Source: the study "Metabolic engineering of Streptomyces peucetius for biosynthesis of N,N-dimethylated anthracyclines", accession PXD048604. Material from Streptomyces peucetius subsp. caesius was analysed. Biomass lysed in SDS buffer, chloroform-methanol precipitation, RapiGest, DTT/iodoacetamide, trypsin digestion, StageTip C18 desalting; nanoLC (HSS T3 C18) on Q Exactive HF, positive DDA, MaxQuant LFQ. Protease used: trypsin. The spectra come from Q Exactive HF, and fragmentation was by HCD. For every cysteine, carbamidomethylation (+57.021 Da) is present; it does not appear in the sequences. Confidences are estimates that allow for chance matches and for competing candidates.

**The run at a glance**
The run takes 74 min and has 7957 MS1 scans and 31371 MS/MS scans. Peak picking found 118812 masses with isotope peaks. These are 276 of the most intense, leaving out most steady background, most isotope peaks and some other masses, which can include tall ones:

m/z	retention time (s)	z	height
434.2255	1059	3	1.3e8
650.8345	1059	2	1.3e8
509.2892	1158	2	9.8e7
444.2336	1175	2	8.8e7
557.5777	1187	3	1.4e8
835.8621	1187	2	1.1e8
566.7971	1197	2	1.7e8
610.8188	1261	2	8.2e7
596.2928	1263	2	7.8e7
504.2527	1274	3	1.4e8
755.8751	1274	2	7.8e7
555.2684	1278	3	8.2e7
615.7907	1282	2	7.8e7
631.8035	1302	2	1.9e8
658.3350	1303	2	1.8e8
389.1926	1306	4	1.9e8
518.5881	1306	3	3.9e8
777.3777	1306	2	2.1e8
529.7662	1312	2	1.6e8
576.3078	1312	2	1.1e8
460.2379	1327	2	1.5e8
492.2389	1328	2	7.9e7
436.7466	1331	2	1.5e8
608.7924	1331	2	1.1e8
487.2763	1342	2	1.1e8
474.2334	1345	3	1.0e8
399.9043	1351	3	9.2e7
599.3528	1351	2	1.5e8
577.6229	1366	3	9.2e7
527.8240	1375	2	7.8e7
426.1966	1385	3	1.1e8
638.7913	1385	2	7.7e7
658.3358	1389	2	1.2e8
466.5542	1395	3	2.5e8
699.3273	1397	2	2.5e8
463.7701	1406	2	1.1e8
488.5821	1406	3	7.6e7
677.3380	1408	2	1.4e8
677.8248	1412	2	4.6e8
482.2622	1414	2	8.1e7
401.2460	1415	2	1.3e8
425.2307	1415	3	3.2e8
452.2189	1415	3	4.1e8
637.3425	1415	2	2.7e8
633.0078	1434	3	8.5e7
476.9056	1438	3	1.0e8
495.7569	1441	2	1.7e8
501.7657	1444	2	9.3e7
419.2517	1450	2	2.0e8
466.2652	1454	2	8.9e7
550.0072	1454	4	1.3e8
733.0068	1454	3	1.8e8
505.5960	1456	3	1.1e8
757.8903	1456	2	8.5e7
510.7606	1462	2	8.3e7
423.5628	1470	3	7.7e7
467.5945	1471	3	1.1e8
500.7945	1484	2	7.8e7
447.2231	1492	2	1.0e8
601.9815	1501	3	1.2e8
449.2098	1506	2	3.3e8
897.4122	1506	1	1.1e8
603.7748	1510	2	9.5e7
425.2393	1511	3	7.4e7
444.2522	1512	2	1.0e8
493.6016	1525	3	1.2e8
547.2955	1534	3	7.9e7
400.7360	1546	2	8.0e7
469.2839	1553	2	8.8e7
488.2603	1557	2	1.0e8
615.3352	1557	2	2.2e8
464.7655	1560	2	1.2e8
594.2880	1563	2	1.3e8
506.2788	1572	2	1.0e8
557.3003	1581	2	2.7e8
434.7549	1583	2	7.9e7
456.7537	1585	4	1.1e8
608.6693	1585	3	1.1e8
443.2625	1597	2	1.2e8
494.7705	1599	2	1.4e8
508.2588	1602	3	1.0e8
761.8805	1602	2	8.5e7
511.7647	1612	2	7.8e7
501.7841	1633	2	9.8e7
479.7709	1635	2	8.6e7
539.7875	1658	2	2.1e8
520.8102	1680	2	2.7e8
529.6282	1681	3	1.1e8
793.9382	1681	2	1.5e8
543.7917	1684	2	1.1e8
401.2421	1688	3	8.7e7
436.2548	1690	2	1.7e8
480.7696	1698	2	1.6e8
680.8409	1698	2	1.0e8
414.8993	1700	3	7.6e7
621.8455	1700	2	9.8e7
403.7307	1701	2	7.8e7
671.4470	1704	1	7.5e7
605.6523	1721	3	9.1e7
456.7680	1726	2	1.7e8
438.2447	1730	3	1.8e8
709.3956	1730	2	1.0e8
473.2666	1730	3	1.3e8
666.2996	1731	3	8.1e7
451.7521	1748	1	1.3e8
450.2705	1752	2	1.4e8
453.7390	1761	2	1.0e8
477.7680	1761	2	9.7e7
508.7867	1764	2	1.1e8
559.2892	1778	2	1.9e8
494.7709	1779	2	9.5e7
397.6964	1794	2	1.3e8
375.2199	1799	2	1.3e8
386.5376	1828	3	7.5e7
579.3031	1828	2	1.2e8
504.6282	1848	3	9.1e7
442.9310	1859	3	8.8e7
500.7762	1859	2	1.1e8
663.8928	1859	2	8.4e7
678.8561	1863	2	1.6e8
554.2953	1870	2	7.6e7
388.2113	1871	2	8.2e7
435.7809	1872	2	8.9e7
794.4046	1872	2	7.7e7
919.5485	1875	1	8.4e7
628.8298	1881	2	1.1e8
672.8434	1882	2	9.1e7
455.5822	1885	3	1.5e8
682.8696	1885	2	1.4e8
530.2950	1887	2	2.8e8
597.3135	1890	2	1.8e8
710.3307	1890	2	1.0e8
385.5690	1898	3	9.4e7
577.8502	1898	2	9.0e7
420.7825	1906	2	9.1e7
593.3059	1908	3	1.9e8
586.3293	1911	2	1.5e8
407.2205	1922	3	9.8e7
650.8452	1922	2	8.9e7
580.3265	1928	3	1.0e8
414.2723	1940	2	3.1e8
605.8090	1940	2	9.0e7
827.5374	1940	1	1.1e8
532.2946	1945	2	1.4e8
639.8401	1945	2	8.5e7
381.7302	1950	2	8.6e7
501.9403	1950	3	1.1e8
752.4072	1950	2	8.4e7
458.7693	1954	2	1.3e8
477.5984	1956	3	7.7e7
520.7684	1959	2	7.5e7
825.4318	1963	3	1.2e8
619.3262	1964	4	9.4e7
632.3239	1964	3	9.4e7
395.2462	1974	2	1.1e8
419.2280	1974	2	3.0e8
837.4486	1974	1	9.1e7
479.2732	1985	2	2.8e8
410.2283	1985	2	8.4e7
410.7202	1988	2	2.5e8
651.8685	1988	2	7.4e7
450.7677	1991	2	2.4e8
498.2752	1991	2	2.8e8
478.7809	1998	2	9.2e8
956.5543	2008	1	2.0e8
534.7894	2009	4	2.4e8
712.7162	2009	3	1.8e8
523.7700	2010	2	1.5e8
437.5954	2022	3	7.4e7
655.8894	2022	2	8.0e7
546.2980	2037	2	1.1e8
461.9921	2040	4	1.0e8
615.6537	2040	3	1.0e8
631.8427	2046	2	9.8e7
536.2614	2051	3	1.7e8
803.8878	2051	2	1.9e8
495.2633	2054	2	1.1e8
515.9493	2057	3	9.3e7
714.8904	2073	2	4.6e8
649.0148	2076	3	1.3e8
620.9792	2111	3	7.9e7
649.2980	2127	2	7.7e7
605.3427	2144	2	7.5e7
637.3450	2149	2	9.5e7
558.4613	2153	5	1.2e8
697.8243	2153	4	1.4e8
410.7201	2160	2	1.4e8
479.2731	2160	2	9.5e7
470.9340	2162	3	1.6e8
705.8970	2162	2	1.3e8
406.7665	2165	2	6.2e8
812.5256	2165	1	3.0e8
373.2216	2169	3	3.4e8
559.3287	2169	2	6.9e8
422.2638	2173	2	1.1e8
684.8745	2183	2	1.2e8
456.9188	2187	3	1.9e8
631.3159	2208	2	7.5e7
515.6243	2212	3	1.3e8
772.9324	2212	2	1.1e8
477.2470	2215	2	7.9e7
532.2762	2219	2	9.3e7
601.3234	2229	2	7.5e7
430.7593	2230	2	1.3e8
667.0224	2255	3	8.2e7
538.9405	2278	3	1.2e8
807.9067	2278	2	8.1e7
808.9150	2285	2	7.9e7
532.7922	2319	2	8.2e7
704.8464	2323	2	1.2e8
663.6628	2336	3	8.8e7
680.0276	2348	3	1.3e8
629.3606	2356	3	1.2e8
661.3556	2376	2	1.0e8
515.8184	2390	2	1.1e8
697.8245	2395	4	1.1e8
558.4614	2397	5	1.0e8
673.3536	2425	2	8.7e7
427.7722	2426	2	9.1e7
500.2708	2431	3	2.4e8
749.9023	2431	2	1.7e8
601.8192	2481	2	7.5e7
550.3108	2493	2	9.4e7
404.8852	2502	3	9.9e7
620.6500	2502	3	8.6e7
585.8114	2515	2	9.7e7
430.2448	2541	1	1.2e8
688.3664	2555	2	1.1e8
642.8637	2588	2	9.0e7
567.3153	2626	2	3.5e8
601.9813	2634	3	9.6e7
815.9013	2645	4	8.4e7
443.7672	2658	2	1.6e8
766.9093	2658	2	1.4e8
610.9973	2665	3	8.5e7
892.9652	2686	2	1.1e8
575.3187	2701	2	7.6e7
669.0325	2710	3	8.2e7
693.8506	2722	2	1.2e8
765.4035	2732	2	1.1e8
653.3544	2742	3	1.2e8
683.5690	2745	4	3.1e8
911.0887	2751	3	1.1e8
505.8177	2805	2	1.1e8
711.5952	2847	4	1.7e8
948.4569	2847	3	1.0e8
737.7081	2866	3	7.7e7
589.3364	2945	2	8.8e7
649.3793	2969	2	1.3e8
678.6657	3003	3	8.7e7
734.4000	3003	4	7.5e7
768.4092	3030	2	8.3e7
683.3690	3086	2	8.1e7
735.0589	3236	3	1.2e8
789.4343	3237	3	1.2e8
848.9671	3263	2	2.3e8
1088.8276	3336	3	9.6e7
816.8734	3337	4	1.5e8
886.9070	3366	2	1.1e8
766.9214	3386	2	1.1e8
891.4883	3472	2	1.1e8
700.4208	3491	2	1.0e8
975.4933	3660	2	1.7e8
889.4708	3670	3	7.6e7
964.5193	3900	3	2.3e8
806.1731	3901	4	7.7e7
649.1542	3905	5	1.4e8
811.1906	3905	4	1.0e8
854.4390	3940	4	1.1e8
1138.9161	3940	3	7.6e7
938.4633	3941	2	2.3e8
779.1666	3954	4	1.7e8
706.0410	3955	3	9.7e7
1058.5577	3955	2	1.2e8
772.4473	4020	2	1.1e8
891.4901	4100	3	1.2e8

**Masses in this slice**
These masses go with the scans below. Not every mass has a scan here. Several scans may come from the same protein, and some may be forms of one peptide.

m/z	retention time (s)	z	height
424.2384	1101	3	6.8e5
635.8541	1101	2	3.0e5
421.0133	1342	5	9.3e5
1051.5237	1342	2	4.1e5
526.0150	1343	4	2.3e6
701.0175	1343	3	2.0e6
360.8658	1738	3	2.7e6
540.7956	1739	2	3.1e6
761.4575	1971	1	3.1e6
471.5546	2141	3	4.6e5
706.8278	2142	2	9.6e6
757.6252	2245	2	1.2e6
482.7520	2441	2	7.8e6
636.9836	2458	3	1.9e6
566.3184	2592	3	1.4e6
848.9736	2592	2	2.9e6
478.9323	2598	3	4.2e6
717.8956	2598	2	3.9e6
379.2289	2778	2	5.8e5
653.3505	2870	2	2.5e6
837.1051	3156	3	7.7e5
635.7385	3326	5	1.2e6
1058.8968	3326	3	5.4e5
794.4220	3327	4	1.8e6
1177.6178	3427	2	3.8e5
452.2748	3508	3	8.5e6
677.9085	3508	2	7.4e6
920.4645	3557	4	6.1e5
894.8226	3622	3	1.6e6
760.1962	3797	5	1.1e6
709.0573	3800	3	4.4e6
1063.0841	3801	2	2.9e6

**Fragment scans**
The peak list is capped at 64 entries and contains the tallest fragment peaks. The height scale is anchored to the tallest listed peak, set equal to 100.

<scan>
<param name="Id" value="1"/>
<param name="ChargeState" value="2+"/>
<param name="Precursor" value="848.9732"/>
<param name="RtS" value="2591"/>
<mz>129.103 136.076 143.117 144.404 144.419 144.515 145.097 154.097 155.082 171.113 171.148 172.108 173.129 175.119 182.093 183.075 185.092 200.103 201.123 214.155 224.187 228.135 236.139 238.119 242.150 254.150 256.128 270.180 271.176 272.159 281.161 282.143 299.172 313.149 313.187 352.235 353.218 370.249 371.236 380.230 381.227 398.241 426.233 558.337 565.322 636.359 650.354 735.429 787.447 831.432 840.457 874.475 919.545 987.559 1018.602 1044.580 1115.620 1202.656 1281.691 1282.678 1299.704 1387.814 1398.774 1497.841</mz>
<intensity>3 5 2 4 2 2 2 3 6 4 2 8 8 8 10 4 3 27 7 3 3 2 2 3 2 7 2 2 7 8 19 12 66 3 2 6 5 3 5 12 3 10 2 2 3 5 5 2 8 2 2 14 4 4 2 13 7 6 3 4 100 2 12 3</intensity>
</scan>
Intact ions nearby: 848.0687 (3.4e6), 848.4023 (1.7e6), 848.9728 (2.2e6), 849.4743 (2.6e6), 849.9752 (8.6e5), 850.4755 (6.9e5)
Ions assigned:
* 175.12 = y1
* 558.34 = y5
* 787.45 = y8
* 874.48 = y9
* 987.56 = y10
* 1044.58 = y11
* 1115.62 = y12
* 1202.66 = y13
* 1299.70 = y14
* 650.35 = y14(2+)
* 1398.77 = y15
* 1497.84 = y16
* 200.10 = b2
* 299.17 = b3
* 398.24 = b4
* 1281.69 = y14-H2O
* 1282.68 = y14-NH3
* 182.09 = b2-H2O
* 183.08 = b2-NH3
* 281.16 = b3-H2O
* 282.14 = b3-NH3
* 380.23 = b4-H2O
* 172.11 = a2
* 271.18 = a3
* 840.46 = precursor-NH3(2+)
* 143.12 = int AV-CO
* 171.11 = int AV
* 173.13 = int LS-CO
* 185.09 = int PS
* 201.12 = int LS
* 214.16 = int QL-CO
* 238.12 = int PSA-H2O
* 242.15 = int QL
* 256.13 = int PSA
* 270.18 = int AVV
* 313.15 = int PSAG
* 313.19 = int AQL
* 426.23 = int PSAGL
Leading candidate: QAVVPSAGLSGTAAQLAR
Certainty: 0.99

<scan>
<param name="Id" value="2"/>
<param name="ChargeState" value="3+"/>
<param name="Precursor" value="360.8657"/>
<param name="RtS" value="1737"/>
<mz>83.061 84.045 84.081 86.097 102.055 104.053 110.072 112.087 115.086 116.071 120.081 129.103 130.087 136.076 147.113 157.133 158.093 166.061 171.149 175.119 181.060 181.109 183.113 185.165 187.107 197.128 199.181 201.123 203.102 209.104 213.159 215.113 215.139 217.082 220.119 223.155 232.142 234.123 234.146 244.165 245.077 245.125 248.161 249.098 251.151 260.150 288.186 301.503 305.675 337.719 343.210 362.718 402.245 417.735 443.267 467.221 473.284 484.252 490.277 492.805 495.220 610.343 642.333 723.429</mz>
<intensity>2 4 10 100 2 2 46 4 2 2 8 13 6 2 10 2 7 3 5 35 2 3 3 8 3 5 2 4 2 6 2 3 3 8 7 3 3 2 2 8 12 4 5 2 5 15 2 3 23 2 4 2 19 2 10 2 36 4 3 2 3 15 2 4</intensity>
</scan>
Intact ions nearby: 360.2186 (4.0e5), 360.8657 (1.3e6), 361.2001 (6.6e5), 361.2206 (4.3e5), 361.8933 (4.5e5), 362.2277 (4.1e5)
Ions assigned:
* 175.12 = y1
* 232.14 = y2
* 402.25 = y4
* 473.28 = y5
* 610.34 = y6
* 305.68 = y6(2+)
* 723.43 = y7
* 484.25 = y9(2+)
* 158.09 = y1-NH3
* 215.11 = y2-NH3
* 417.74 = y8-H2O(2+)
* 201.12 = a2
* 181.11 = int HA-CO
* 209.10 = int HA
* 217.08 = int DE-CO
* 223.16 = int LH-CO
* 245.08 = int DE
* 251.15 = int LH
* 495.22 = int DELH
* 84.05 = E-H2O immonium
* 86.10 = L/I immonium
* 102.06 = E immonium
* 110.07 = H immonium
* 112.09 = R-NH3 immonium
Leading candidate: IDELHAGLGR
Certainty: 0.99

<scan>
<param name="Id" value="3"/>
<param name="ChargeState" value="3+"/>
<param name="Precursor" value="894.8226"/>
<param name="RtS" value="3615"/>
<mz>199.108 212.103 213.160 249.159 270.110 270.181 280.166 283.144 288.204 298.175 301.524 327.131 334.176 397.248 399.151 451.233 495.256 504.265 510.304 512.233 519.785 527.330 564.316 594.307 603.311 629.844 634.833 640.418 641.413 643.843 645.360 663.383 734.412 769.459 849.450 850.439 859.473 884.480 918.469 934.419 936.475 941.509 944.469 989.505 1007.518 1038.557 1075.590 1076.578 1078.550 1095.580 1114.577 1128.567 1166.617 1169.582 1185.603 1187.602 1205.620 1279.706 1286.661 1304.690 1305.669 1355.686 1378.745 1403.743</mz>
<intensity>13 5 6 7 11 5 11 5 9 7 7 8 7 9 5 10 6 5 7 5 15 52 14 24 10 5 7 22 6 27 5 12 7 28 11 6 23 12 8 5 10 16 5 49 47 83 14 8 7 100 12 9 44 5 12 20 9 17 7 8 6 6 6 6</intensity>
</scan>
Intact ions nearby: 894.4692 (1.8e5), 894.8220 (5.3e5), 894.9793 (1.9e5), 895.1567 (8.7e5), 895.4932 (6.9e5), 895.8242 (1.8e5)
Ions assigned:
* 288.20 = y2
* 527.33 = y5
* 640.42 = y6
* 769.46 = y7
* 884.48 = y8
* 941.51 = y9
* 1038.56 = y10
* 519.79 = y10(2+)
* 1095.58 = y11
* 1166.62 = y12
* 1279.71 = y13
* 451.23 = b4
* 564.32 = b5
* 663.38 = b6
* 734.41 = b7
* 849.45 = b8
* 936.48 = b9
* 1007.52 = b10
* 504.27 = b10(2+)
* 1205.62 = b12
* 603.31 = b12(2+)
* 1304.69 = b13
* 1403.74 = b14
* 510.30 = y5-NH3
* 918.47 = b9-H2O
* 989.51 = b10-H2O
* 495.26 = b10-H2O(2+)
* 1187.60 = b12-H2O
* 594.31 = b12-H2O(2+)
* 1286.66 = b13-H2O
* 643.84 = b13-H2O(2+)
* 199.11 = int PT
* 212.10 = int GPG
* 213.16 = int IV
* 270.11 = int PGD
* 280.17 = int PTV-H2O
* 298.18 = int PTV
* 327.13 = int GPGD
* 397.25 = int PTVV
* 399.15 = int PGDE
* 512.23 = int PGDEL
Leading candidate: ELAHIVADSAPTVVLAGPGDELPAALR
Certainty: 0.99

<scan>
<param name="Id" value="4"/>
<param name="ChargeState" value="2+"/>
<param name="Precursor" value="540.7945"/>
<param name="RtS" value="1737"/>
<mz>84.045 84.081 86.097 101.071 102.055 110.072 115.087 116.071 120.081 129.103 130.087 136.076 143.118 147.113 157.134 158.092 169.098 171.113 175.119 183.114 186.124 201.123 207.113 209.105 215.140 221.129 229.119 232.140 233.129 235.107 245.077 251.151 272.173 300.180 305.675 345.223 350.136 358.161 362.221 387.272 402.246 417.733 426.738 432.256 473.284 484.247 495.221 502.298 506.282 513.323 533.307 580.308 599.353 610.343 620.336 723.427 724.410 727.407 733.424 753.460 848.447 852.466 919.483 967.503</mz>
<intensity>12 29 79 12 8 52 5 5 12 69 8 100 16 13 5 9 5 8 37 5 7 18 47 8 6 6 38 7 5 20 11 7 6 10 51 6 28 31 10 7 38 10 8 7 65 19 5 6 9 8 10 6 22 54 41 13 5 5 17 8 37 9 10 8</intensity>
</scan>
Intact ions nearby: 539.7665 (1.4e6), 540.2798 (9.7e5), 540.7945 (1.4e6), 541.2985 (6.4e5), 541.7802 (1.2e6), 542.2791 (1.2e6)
The same neutral mass as scan 2, in a different charge state and at about the same time. The peaks in common include scan 2's y1, y2, y4, y5, y6, y6(2+), y7 and y9(2+).
Ions assigned:
* 175.12 = y1
* 232.14 = y2
* 345.22 = y3
* 402.25 = y4
* 473.28 = y5
* 610.34 = y6
* 305.68 = y6(2+)
* 723.43 = y7
* 362.22 = y7(2+)
* 852.47 = y8
* 426.74 = y8(2+)
* 967.50 = y9
* 484.25 = y9(2+)
* 229.12 = b2
* 358.16 = b3
* 158.09 = y1-NH3
* 417.73 = y8-H2O(2+)
* 201.12 = a2
* 143.12 = int GL-CO
* 171.11 = int GL
* 209.11 = int HA
* 245.08 = int DE
* 251.15 = int LH
* 495.22 = int DELH
* 84.05 = E-H2O immonium
* 86.10 = L/I immonium
* 102.06 = E immonium
* 110.07 = H immonium
Leading candidate: IDELHAGLGR
Certainty: 0.99

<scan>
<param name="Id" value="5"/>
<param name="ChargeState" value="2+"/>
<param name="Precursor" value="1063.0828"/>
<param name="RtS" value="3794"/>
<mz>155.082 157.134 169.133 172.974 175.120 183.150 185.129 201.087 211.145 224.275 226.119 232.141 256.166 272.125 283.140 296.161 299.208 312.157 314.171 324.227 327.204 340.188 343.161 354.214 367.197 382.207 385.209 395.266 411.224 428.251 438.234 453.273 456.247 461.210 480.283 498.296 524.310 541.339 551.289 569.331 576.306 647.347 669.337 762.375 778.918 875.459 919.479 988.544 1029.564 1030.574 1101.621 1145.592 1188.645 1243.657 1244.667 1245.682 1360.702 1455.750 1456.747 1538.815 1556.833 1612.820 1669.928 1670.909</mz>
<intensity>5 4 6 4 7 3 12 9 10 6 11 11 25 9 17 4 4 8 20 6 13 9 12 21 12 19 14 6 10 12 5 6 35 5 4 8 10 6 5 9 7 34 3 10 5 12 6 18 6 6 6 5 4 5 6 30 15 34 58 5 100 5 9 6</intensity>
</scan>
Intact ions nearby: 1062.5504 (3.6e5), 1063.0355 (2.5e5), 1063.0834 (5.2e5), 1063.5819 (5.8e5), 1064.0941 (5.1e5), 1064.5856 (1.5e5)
Ions assigned:
* 175.12 = y1
* 576.31 = y6
* 647.35 = y7
* 762.38 = y8
* 875.46 = y9
* 988.54 = y10
* 1101.62 = y11
* 1245.68 = y13
* 1360.70 = y14
* 1556.83 = y16
* 778.92 = y16(2+)
* 1669.93 = y17
* 256.17 = b3
* 327.20 = b4
* 456.25 = b5
* 569.33 = b6
* 1538.82 = y16-H2O
* 438.23 = b5-H2O
* 299.21 = a4
* 428.25 = a5
* 541.34 = a6
* 157.13 = int AL-CO
* 183.15 = int LP-CO
* 185.13 = int AL
* 201.09 = int AE
* 211.15 = int LP
* 272.13 = int VDG
* 296.16 = int LAE-H2O
* 312.16 = int PVD
* 314.17 = int LAE
* 340.19 = int ELP
* 385.21 = int ALAE
* 411.22 = int AELP
Leading candidate: AALAELPVDGSIILDAGTTAAR
Certainty: 0.99

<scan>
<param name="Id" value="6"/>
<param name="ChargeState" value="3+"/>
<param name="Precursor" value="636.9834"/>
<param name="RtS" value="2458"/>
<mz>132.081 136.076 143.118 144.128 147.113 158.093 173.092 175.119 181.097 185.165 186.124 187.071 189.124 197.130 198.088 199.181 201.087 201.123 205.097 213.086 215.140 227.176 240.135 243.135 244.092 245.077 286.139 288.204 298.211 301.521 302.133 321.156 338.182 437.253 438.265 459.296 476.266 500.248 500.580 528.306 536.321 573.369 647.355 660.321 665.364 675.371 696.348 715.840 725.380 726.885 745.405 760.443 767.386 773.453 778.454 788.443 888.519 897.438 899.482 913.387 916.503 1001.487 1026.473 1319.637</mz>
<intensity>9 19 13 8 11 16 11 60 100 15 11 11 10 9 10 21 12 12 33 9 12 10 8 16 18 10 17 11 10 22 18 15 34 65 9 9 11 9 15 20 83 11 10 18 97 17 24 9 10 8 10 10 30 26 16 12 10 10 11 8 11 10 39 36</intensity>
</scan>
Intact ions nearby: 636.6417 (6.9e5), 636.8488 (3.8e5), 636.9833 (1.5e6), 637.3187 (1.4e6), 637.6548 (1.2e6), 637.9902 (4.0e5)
Ions assigned: no assignments
Leading candidate: unidentified

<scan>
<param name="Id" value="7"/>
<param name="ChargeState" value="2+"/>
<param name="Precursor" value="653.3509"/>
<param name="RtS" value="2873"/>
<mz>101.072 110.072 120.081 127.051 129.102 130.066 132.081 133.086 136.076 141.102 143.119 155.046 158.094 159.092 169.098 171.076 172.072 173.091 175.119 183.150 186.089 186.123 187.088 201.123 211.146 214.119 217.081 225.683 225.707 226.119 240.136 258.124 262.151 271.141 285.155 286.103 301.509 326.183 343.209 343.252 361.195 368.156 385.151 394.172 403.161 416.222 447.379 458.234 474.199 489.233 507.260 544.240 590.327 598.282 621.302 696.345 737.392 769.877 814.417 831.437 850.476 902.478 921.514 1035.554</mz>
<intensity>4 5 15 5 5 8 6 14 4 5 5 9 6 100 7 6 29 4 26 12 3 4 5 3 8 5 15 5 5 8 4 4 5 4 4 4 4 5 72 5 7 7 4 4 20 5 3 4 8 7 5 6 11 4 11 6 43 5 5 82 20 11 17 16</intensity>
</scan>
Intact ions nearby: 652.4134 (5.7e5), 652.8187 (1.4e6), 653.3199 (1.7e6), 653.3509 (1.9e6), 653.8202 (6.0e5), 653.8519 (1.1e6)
Ions assigned:
* 175.12 = y1
* 262.15 = y2
* 590.33 = y5
* 737.39 = y6
* 850.48 = y7
* 921.51 = y8
* 1035.55 = y9
* 172.07 = b2
* 271.14 = b3
* 158.09 = y1-NH3
* 155.05 = b2-NH3
* 368.16 = b4-NH3
* 285.16 = int VNA
* 120.08 = F immonium
Leading candidate: GNVNAIFTNLSR
Certainty: 0.99
Likely co-fragmented peptide: TDWAPLYDPAR (2+), giving b2 217.08, y3 343.21, b3 403.16, y4 458.23, b4 474.20, y5 621.30, y7 831.44, y8 902.48

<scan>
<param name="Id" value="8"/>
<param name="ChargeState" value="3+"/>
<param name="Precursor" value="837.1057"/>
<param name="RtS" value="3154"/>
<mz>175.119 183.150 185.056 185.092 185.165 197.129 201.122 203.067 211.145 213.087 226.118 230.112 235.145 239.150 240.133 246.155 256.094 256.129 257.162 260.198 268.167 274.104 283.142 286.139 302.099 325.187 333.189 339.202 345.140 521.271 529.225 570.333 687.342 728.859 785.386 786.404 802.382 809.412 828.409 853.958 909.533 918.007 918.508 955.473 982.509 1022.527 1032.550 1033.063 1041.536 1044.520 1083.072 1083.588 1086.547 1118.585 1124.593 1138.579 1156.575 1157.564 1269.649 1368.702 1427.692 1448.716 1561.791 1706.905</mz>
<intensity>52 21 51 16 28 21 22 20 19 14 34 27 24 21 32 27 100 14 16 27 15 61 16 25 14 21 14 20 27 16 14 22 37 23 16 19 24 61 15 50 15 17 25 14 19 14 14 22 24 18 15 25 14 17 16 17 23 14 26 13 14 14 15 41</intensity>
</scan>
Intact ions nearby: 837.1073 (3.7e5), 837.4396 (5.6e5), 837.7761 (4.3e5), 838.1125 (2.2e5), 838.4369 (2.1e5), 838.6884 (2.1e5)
Ions assigned:
* 260.20 = y2
* 570.33 = y4
* 1041.54 = y8
* 521.27 = y8(2+)
* 1156.58 = y9
* 1269.65 = y10
* 1368.70 = y11
* 1706.91 = y14
* 853.96 = y14(2+)
* 918.01 = y15(2+)
* 1032.55 = y17(2+)
* 1083.07 = y18(2+)
* 1118.59 = y19(2+)
* 203.07 = b2
* 274.10 = b3
* 345.14 = b4
* 185.06 = b2-H2O
* 256.09 = b3-H2O
* 529.23 = b6-H2O
* 785.39 = b8-H2O
* 230.11 = int SAA
* 339.20 = int PLQ
* 918.51 = y15(2+) isotope
Leading candidate: DSAATTQKPLQVLDAERDFYLK
Certainty: 0.99

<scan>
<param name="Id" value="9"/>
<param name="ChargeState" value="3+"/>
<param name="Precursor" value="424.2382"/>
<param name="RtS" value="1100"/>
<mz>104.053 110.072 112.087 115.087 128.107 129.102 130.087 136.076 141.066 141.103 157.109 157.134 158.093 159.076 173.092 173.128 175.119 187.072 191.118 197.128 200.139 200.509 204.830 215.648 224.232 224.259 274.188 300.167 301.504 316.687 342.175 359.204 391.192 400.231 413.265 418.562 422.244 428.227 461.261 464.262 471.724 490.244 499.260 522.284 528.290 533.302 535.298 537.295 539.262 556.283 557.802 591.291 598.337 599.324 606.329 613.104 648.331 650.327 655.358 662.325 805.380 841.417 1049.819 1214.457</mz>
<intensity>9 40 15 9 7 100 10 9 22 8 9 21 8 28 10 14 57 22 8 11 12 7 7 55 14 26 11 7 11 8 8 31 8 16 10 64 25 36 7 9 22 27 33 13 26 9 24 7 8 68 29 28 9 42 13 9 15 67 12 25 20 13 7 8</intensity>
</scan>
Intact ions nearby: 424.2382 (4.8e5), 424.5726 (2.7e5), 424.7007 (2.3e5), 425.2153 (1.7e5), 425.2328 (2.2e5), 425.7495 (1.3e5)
Ions assigned:
* 175.12 = y1
* 274.19 = y2
* 215.65 = y3(2+)
* 422.24 = y8(2+)
* 522.28 = y10(2+)
* 557.80 = y11(2+)
* 428.23 = b4
* 499.26 = b5
* 556.28 = b6
* 655.36 = b7
* 841.42 = b9
* 157.11 = y1-H2O
* 158.09 = y1-NH3
* 413.27 = y3-NH3
* 528.29 = y4-NH3
* 598.34 = y5-H2O
* 599.32 = y5-NH3
* 300.17 = y5-NH3(2+)
* 539.26 = b6-NH3
* 400.23 = a4
* 418.56 = precursor-NH3(3+)
* 112.09 = R-NH3 immonium
Leading candidate: RAAEAGVADRVR
Certainty: 0.99

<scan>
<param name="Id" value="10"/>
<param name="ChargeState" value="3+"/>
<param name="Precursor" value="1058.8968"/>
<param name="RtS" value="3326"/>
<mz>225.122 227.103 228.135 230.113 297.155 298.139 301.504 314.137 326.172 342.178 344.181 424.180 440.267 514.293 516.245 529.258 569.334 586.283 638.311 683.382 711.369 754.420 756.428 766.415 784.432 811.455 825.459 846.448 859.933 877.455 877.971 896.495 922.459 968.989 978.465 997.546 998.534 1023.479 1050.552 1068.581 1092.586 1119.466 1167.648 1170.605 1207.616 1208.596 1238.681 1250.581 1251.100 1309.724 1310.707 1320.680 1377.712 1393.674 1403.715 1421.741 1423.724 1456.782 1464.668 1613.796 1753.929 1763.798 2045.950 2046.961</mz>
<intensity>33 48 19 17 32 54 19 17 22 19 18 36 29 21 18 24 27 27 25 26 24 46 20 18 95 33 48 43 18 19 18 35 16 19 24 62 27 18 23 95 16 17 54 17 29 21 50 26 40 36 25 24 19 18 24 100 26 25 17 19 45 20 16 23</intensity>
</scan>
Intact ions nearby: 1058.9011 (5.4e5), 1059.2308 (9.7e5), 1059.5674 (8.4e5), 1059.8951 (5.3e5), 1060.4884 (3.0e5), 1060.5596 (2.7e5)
Ions assigned:
* 440.27 = y4
* 754.42 = y7
* 825.46 = y8
* 896.50 = y9
* 997.55 = y10
* 1068.58 = y11
* 1167.65 = y12
* 1238.68 = y13
* 1309.72 = y14
* 1456.78 = y15
* 1753.93 = y18
* 877.46 = y18(2+)
* 569.33 = b5
* 683.38 = b6
* 784.43 = b7
* 1092.59 = b10
* 1207.62 = b11
* 1320.68 = b12
* 1421.74 = b13
* 711.37 = b13(2+)
* 859.93 = b16(2+)
* 968.99 = b18(2+)
* 1050.55 = y11-H2O
* 766.42 = b7-H2O
* 1403.72 = b13-H2O
* 227.10 = int PE
* 228.14 = int IN
* 298.14 = int PEA
* 424.18 = int PPND
* 516.25 = int PEAFA
* 638.31 = int PPNDLT
Leading candidate: ARDLINTPPNDLTPEAFAAVATAAGKEHGVK
Certainty: 0.99

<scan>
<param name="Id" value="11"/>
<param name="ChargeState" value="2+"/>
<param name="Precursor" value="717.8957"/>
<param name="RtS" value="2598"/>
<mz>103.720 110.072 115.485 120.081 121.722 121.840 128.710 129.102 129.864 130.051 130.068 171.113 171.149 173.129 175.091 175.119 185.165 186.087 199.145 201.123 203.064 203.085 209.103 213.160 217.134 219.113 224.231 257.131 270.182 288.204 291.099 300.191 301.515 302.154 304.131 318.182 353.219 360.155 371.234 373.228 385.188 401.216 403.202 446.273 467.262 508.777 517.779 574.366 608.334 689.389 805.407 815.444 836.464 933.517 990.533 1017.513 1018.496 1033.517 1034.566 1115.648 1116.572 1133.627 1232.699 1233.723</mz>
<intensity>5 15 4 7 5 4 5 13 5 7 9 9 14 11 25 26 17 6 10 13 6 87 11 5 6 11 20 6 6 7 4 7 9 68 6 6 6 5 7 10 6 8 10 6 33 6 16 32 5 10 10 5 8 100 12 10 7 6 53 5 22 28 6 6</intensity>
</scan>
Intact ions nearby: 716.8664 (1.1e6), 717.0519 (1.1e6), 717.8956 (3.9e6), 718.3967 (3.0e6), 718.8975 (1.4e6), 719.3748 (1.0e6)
Ions assigned:
* 175.12 = y1
* 288.20 = y2
* 446.27 = y4
* 574.37 = y5
* 689.39 = y6
* 836.46 = y7
* 933.52 = y8
* 467.26 = y8(2+)
* 1034.57 = y9
* 517.78 = y9(2+)
* 1133.63 = y10
* 1232.70 = y11
* 203.09 = b2
* 302.15 = b3
* 508.78 = y9-H2O(2+)
* 608.33 = y11-NH3(2+)
* 175.09 = a2
* 171.11 = int AV
* 171.15 = int VV-CO
* 173.13 = int VT-CO
* 199.15 = int VV
* 201.12 = int VT
* 270.18 = int AVV
* 300.19 = int VVT
* 360.16 = int PFD
* 120.08 = F immonium
Leading candidate: MAVVTPFDKSALR
Certainty: 0.99

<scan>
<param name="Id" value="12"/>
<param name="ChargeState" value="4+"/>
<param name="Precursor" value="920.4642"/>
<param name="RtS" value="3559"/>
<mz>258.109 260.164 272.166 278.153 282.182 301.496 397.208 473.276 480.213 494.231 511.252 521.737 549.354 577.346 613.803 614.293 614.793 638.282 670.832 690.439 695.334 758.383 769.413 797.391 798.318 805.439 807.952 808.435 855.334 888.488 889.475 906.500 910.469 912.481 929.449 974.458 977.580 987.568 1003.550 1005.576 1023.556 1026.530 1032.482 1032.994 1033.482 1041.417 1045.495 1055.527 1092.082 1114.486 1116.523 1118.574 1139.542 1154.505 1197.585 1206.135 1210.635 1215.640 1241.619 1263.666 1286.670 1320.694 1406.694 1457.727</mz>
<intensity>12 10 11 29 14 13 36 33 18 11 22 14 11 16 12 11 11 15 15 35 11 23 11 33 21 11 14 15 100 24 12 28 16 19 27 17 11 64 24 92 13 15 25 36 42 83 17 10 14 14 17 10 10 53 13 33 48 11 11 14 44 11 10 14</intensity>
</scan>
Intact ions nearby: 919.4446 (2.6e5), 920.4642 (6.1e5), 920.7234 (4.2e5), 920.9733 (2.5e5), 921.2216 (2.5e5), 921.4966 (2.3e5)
Ions assigned:
* 278.15 = y2
* 480.21 = y4
* 638.28 = y6
* 798.32 = y7
* 855.33 = y8
* 1041.42 = y9
* 1154.51 = y10
* 1032.99 = y19(2+)
* 1139.54 = y21(2+)
* 577.35 = b6
* 690.44 = b7
* 906.50 = b9
* 1005.58 = b10
* 807.95 = b16(2+)
* 1092.08 = b21(2+)
* 888.49 = b9-H2O
* 987.57 = b10-H2O
* 549.35 = a6
* 977.58 = a10
* 282.18 = int PIA
* 397.21 = int PIAD
* 511.25 = int PIADN
Leading candidate: VVLAGHIDTVPIADNVPSRLDGN[+0.9840]GILWGCGTSDMK
Certainty: 0.85

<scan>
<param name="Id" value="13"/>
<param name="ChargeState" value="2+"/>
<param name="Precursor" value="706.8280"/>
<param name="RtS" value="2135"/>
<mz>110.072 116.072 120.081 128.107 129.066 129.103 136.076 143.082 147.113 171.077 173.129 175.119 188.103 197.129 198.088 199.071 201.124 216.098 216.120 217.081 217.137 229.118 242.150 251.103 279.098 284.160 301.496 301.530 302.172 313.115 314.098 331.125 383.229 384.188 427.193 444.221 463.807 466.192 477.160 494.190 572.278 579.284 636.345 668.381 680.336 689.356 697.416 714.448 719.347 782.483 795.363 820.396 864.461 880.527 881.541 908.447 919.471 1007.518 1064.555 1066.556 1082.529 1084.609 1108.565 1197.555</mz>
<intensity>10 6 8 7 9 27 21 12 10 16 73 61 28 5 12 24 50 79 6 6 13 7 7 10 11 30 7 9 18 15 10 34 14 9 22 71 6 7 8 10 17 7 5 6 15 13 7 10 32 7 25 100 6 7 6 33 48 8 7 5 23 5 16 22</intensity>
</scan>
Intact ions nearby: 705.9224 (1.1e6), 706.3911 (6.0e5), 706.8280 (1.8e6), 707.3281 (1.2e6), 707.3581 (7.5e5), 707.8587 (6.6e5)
Ions assigned:
* 175.12 = y1
* 444.22 = y4
* 572.28 = y5
* 719.35 = y6
* 820.40 = y7
* 919.47 = y8
* 1082.53 = y9
* 1197.56 = y10
* 216.10 = b2
* 331.13 = b3
* 494.19 = b4
* 427.19 = y4-NH3
* 198.09 = b2-H2O
* 199.07 = b2-NH3
* 313.12 = b3-H2O
* 314.10 = b3-NH3
* 477.16 = b4-NH3
* 188.10 = a2
* 466.19 = a4
* 173.13 = int VT-CO
* 201.12 = int VT
* 217.08 = int TD
* 251.10 = int DY-CO
* 279.10 = int DY
* 120.08 = F immonium
* 136.08 = Y immonium
Leading candidate: NTDYVTFQPGDR
Certainty: 0.99

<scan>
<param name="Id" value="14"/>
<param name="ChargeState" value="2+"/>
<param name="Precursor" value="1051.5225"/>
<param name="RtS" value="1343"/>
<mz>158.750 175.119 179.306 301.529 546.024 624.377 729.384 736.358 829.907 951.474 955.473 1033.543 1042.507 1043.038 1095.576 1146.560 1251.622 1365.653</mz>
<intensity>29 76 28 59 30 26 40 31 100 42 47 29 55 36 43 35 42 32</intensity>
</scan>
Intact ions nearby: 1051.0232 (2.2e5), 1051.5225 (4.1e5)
Ions assigned:
* 175.12 = y1
* 729.38 = y6
* 955.47 = y8
* 1251.62 = y11
* 1365.65 = y12
* 829.91 = y14(2+)
* 1146.56 = b10
* 1042.51 = precursor-NH3(2+)
Leading candidate: AELEHRNPAQPEFHQAAR as its M+1 isotope
Certainty: 0.90

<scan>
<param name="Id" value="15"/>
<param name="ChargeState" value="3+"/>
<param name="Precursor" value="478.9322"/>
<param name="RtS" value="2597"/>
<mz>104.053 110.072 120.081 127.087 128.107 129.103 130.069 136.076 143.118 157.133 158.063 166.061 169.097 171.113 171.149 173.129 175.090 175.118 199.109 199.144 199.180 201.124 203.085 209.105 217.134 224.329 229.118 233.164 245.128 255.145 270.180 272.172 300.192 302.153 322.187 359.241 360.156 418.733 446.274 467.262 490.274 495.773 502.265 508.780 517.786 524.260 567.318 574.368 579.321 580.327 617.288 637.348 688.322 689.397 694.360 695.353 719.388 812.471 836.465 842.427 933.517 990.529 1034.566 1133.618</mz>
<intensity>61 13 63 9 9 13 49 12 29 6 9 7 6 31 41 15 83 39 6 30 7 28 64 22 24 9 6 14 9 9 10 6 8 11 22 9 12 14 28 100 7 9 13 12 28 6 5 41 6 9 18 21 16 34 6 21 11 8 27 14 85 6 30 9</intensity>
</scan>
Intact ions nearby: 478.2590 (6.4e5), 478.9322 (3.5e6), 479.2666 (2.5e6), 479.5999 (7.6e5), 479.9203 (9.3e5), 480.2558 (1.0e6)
The same neutral mass as scan 11, at another charge and at about the same time. Recurring here: scan 11's y4, y5, y6, y7, y8, y8(2+), y9 and y9(2+).
Ions assigned:
* 175.12 = y1
* 359.24 = y3
* 446.27 = y4
* 574.37 = y5
* 689.40 = y6
* 836.47 = y7
* 418.73 = y7(2+)
* 933.52 = y8
* 467.26 = y8(2+)
* 1034.57 = y9
* 517.79 = y9(2+)
* 567.32 = y10(2+)
* 203.09 = b2
* 302.15 = b3
* 502.27 = b5
* 508.78 = y9-H2O(2+)
* 175.09 = a2
* 143.12 = int AV-CO
* 171.11 = int AV
* 171.15 = int VV-CO
* 173.13 = int VT-CO
* 199.11 = int TP
* 199.14 = int VV
* 201.12 = int VT
* 217.13 = int PF-CO
* 245.13 = int PF
* 270.18 = int AVV
* 300.19 = int VVT
* 360.16 = int PFD
* 104.05 = M immonium
* 120.08 = F immonium
Leading candidate: MAVVTPFDKSALR
Certainty: 0.99

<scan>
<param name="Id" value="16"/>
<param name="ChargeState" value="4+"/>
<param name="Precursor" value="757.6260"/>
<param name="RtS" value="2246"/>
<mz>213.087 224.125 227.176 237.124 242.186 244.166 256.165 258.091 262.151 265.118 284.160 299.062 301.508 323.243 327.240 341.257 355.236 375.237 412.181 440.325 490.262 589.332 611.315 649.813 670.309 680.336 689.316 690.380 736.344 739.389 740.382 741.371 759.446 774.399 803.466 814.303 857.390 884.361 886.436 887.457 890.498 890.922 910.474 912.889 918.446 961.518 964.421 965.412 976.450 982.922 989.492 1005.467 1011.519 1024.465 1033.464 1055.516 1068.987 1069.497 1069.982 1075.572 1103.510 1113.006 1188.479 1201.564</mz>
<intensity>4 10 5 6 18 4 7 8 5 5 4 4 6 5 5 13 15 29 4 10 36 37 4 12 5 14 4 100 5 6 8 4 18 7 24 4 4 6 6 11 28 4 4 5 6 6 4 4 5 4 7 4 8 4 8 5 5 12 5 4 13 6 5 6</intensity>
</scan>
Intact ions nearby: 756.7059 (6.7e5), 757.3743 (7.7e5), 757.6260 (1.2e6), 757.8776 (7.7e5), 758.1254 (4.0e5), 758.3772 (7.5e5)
Ions assigned:
* 262.15 = y2
* 375.24 = y3
* 490.26 = y4
* 589.33 = y5
* 690.38 = y6
* 803.47 = y7
* 890.50 = y8
* 961.52 = y9
* 1075.57 = y11
* 242.19 = b2
* 341.26 = b3
* 440.33 = b4
* 976.45 = b18(2+)
* 670.31 = b19(3+)
* 1033.46 = b20(2+)
* 689.32 = b20(3+)
* 1068.99 = b21(2+)
* 237.12 = y4-NH3(2+)
* 323.24 = b3-H2O
* 1024.47 = b20-H2O(2+)
* 1103.51 = b22-H2O(2+)
* 284.16 = int VPS
* 327.24 = int KVV
* 1069.50 = b21(2+) isotope
Leading candidate: LKVVPSDREVSHDDSDGDGGASITVDLSR as its M+1 isotope
Certainty: 0.90

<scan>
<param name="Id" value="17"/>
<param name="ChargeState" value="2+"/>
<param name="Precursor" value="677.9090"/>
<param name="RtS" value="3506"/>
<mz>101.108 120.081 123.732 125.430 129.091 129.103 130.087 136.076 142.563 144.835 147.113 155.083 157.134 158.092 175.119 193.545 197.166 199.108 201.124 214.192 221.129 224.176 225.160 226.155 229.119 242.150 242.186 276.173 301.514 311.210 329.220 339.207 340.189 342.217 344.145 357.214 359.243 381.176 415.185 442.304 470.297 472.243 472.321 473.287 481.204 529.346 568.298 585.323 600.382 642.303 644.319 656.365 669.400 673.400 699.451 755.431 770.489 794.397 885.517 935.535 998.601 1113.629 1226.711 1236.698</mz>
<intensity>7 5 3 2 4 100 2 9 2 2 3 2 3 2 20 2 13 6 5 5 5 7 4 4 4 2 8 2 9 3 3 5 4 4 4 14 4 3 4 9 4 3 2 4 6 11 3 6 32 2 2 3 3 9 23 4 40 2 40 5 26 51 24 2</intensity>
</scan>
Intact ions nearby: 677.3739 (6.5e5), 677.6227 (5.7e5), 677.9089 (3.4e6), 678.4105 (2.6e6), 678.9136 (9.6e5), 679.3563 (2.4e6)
Ions assigned:
* 175.12 = y1
* 359.24 = y3
* 472.32 = y4
* 529.35 = y5
* 600.38 = y6
* 699.45 = y7
* 770.49 = y8
* 885.52 = y9
* 998.60 = y10
* 1113.63 = y11
* 1226.71 = y12
* 242.19 = b2
* 357.21 = b3
* 470.30 = b4
* 585.32 = b5
* 656.37 = b6
* 755.43 = b7
* 158.09 = y1-NH3
* 342.22 = y3-NH3
* 224.18 = b2-H2O
* 225.16 = b2-NH3
* 339.21 = b3-H2O
* 340.19 = b3-NH3
* 568.30 = b5-NH3
* 101.11 = a1
* 214.19 = a2
* 329.22 = a3
* 442.30 = a4
* 669.40 = precursor-NH3(2+)
* 201.12 = int LD-CO
* 229.12 = int LD
* 242.15 = int AVA
* 344.15 = int DLD
* 415.19 = int DLDA
Leading candidate: KLDLDAVAGILAR
Certainty: 0.99

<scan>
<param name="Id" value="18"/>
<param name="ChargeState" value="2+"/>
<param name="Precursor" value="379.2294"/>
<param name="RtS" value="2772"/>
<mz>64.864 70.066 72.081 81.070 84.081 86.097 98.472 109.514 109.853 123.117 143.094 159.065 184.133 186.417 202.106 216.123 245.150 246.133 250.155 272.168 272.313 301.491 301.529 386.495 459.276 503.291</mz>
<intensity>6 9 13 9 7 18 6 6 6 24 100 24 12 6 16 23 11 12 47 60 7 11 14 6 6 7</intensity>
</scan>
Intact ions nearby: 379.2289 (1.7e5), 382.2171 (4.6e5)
Ions assigned: no assignments
Leading candidate: no confident match

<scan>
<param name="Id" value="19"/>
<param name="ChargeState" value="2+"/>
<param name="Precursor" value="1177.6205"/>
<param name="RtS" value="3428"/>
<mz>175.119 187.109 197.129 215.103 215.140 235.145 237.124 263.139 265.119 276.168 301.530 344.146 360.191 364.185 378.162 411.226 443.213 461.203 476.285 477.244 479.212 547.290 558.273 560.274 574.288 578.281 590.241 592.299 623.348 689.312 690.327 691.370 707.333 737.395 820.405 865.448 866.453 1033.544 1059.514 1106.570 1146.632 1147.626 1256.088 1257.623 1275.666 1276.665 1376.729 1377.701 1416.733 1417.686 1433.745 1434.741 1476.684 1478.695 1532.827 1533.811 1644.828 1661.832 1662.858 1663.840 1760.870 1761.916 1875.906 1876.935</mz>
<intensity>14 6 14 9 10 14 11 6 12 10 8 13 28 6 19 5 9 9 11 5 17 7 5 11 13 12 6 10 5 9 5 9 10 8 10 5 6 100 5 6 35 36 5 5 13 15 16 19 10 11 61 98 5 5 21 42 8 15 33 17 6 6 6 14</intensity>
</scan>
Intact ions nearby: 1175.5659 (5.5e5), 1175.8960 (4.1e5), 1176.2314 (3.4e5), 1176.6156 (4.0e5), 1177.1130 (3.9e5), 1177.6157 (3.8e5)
Ions assigned:
* 175.12 = y1
* 276.17 = y2
* 476.29 = y4
* 623.35 = y5
* 737.40 = y6
* 865.45 = y7
* 1033.54 = y9
* 1146.63 = y10
* 1275.67 = y11
* 1376.73 = y12
* 1433.75 = y13
* 1532.83 = y14
* 1661.83 = y15
* 215.14 = b2
* 592.30 = b5
* 691.37 = b6
* 820.41 = b7
* 1416.73 = b13
* 1876.94 = b17
* 1644.83 = y15-NH3
* 197.13 = b2-H2O
* 360.19 = b3-H2O
* 574.29 = b5-H2O
* 187.11 = int VD-CO
* 215.10 = int VD
* 235.15 = int YV-CO
* 237.12 = int TY-CO
* 263.14 = int YV
* 265.12 = int TY
* 344.15 = int DVE
* 364.19 = int TYV
* 411.23 = int ELPA
* 443.21 = int VDVE
* 479.21 = int TYVD
* 866.45 = y7 isotope
* 1147.63 = y10 isotope
* 1276.67 = y11 isotope
* 1434.74 = y13 isotope
Leading candidate: ITYVDVEVGTELPAQNFTVTR as its M+2 isotope
Certainty: 0.99

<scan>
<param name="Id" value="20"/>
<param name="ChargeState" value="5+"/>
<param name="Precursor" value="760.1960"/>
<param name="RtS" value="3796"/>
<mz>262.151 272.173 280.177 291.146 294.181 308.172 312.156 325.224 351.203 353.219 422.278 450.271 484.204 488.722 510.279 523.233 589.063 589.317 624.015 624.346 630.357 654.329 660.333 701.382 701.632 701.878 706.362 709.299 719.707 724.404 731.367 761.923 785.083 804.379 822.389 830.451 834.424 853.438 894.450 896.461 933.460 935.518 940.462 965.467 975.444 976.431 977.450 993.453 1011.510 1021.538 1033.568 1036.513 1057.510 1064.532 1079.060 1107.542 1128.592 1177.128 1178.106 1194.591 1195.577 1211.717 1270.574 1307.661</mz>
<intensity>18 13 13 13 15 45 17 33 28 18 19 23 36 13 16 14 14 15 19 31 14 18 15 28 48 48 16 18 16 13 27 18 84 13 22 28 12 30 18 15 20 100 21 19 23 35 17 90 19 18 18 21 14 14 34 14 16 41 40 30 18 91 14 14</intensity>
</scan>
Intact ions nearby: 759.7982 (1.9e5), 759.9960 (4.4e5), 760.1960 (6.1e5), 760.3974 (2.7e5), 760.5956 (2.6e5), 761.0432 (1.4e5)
Ions assigned:
* 272.17 = y2
* 510.28 = y4
* 724.40 = y6
* 761.92 = y13(2+)
* 830.45 = y14(2+)
* 935.52 = y16(2+)
* 624.02 = y16(3+)
* 1021.54 = y18(2+)
* 1079.06 = y19(2+)
* 719.71 = y19(3+)
* 1128.59 = y20(2+)
* 1177.13 = y21(2+)
* 785.08 = y21(3+)
* 523.23 = b5
* 709.30 = b6
* 822.39 = b7
* 993.45 = b9
* 804.38 = b7-H2O
* 975.44 = b9-H2O
* 976.43 = b9-NH3
* 488.72 = b9-NH3(2+)
* 294.18 = int PPV
* 312.16 = int PVD
* 351.20 = int PPVG
* 353.22 = int PVGV
* 450.27 = int PPVGV
* 484.20 = int PVDGD
* 624.35 = y16(3+) isotope
Leading candidate: EGQAHWLGNPPVGVPVDGDPLHALRETVETLHTPR as its M+2 isotope
Certainty: 0.90

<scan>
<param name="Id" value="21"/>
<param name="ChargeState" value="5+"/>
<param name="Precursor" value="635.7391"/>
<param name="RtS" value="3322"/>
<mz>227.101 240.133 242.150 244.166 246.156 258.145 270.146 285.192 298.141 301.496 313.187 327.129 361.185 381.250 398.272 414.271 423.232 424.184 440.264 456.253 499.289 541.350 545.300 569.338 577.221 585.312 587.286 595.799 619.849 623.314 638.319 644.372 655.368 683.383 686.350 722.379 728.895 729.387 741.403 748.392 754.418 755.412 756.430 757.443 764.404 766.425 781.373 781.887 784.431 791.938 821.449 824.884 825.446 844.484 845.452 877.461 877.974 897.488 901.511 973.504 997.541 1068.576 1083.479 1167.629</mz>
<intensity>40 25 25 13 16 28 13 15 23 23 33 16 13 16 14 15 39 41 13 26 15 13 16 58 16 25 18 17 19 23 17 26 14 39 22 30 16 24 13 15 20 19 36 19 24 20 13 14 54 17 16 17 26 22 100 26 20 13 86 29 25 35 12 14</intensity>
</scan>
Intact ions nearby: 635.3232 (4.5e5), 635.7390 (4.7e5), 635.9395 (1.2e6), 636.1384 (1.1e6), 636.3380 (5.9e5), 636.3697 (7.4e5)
Same neutral mass as scan 10, at another charge and at about the same time. Shared peaks include that scan's b7, y4, y7, y8, y10, y11, y12 and y18(2+).
Ions assigned:
* 440.26 = y4
* 754.42 = y7
* 825.45 = y8
* 997.54 = y10
* 1068.58 = y11
* 1167.63 = y12
* 619.85 = y13(2+)
* 655.37 = y14(2+)
* 728.90 = y15(2+)
* 764.40 = y16(2+)
* 877.46 = y18(2+)
* 585.31 = y18(3+)
* 456.25 = b4
* 569.34 = b5
* 683.38 = b6
* 784.43 = b7
* 285.19 = y3-H2O
* 423.23 = y4-NH3
* 755.41 = y16-H2O(2+)
* 766.43 = b7-H2O
* 595.80 = b11-NH3(2+)
* 756.43 = a7
* 242.15 = int AAV
* 298.14 = int PEA
* 313.19 = int AAVA
* 327.13 = int PND
* 361.19 = int AFAA
* 424.18 = int PPND
Leading candidate: ARDLINTPPNDLTPEAFAAVATAAGKEHGVK
Certainty: 0.99

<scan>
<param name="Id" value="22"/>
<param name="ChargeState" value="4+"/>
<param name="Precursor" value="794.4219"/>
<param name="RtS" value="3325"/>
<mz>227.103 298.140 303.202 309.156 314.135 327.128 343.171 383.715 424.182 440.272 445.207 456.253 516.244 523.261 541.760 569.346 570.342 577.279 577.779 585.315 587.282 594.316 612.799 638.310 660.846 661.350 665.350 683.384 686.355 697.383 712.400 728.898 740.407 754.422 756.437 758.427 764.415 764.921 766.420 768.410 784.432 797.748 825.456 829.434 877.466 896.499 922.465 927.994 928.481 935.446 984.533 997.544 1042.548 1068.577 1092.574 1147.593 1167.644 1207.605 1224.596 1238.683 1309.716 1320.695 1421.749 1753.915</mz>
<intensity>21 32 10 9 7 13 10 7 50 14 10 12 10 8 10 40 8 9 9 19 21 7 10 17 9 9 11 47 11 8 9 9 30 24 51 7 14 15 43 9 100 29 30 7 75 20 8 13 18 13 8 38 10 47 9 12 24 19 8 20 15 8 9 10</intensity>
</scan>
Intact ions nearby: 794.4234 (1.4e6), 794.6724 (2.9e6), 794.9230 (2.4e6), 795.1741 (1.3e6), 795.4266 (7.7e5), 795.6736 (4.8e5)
The same neutral mass as scan 21, in a different charge state and at about the same time. Recurring here: scan 21's y8, y10, y11, y12, y15(2+), y16(2+), y18(2+) and y18(3+).
Ions assigned:
* 303.20 = y3
* 754.42 = y7
* 825.46 = y8
* 896.50 = y9
* 997.54 = y10
* 1068.58 = y11
* 1167.64 = y12
* 1238.68 = y13
* 1309.72 = y14
* 728.90 = y15(2+)
* 764.42 = y16(2+)
* 1753.92 = y18
* 877.47 = y18(2+)
* 585.32 = y18(3+)
* 927.99 = y19(2+)
* 984.53 = y20(2+)
* 1147.59 = y23(2+)
* 797.75 = y24(3+)
* 343.17 = b3
* 456.25 = b4
* 569.35 = b5
* 683.38 = b6
* 784.43 = b7
* 1092.57 = b10
* 1207.61 = b11
* 1320.70 = b12
* 660.85 = b12(2+)
* 1421.75 = b13
* 766.42 = b7-H2O
* 383.72 = b7-H2O(2+)
* 756.44 = a7
* 227.10 = int PE
* 298.14 = int PEA
* 309.16 = int PPN
* 327.13 = int PND
* 424.18 = int PPND
* 445.21 = int PEAF
* 516.24 = int PEAFA
* 587.28 = int PEAFAA
* 638.31 = int PPNDLT
* 661.35 = b12(2+) isotope
* 764.92 = y16(2+) isotope
Leading candidate: ARDLINTPPNDLTPEAFAAVATAAGKEHGVK
Certainty: 0.99

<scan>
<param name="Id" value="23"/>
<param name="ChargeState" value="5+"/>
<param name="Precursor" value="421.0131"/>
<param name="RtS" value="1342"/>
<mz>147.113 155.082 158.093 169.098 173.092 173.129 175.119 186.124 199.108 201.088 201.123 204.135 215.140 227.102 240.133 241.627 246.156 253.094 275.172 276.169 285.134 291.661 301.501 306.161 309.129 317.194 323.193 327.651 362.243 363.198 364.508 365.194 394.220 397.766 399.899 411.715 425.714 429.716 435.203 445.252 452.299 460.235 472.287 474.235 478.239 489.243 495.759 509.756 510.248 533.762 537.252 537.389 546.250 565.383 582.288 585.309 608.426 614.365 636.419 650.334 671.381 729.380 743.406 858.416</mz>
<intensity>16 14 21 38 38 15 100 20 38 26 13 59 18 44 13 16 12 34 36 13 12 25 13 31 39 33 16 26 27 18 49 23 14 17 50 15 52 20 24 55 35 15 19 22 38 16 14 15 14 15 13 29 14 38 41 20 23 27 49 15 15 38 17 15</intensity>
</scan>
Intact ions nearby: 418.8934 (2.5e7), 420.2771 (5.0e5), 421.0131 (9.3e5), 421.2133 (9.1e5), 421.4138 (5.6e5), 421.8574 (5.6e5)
Ions assigned:
* 175.12 = y1
* 246.16 = y2
* 317.19 = y3
* 445.25 = y4
* 291.66 = y5(2+)
* 729.38 = y6
* 365.19 = y6(2+)
* 858.42 = y7
* 429.72 = y7(2+)
* 478.24 = y8(2+)
* 201.09 = b2
* 425.71 = b7(2+)
* 474.24 = b8(2+)
* 509.76 = b9(2+)
* 158.09 = y1-NH3
* 533.76 = y9-NH3(2+)
* 173.09 = a2
* 537.25 = int EHRN
Leading candidate: AELEHRNPAQPEFHQAAR
Certainty: 0.99

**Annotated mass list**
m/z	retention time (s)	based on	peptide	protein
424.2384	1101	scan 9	RAAEAGVADRVR	-
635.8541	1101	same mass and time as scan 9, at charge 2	RAAEAGVADRVR	-
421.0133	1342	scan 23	AELEHRNPAQPEFHQAAR	gdhA
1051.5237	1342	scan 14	AELEHRNPAQPEFHQAAR as its M+1 isotope	gdhA
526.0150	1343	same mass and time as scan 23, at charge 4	AELEHRNPAQPEFHQAAR	gdhA
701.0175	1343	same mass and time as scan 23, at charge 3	AELEHRNPAQPEFHQAAR	gdhA
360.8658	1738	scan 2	IDELHAGLGR	-
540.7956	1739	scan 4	IDELHAGLGR	-
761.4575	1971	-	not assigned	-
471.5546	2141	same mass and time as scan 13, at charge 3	NTDYVTFQPGDR	-
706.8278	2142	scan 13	NTDYVTFQPGDR	-
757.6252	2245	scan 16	LKVVPSDREVSHDDSDGDGGASITVDLSR as its M+1 isotope	-
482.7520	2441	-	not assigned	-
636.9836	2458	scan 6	not assigned	-
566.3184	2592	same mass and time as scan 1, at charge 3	QAVVPSAGLSGTAAQLAR	-
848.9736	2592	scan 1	QAVVPSAGLSGTAAQLAR	-
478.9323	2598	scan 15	MAVVTPFDKSALR	-
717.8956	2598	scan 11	MAVVTPFDKSALR	-
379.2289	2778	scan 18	not assigned	-
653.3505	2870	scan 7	GNVNAIFTNLSR	-
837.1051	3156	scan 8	DSAATTQKPLQVLDAERDFYLK	-
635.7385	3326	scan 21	ARDLINTPPNDLTPEAFAAVATAAGKEHGVK	-
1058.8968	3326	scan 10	ARDLINTPPNDLTPEAFAAVATAAGKEHGVK	-
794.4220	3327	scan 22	ARDLINTPPNDLTPEAFAAVATAAGKEHGVK	-
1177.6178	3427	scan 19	ITYVDVEVGTELPAQNFTVTR as its M+2 isotope	-
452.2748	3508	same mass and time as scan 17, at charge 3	KLDLDAVAGILAR	-
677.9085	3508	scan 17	KLDLDAVAGILAR	-
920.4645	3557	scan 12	VVLAGHIDTVPIADNVPSRLDGN[+0.9840]GILWGCGTSDMK	-
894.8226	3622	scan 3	ELAHIVADSAPTVVLAGPGDELPAALR	-
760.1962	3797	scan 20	EGQAHWLGNPPVGVPVDGDPLHALRETVETLHTPR as its M+2 isotope	-
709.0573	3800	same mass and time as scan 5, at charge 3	AALAELPVDGSIILDAGTTAAR	-
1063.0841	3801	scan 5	AALAELPVDGSIILDAGTTAAR	-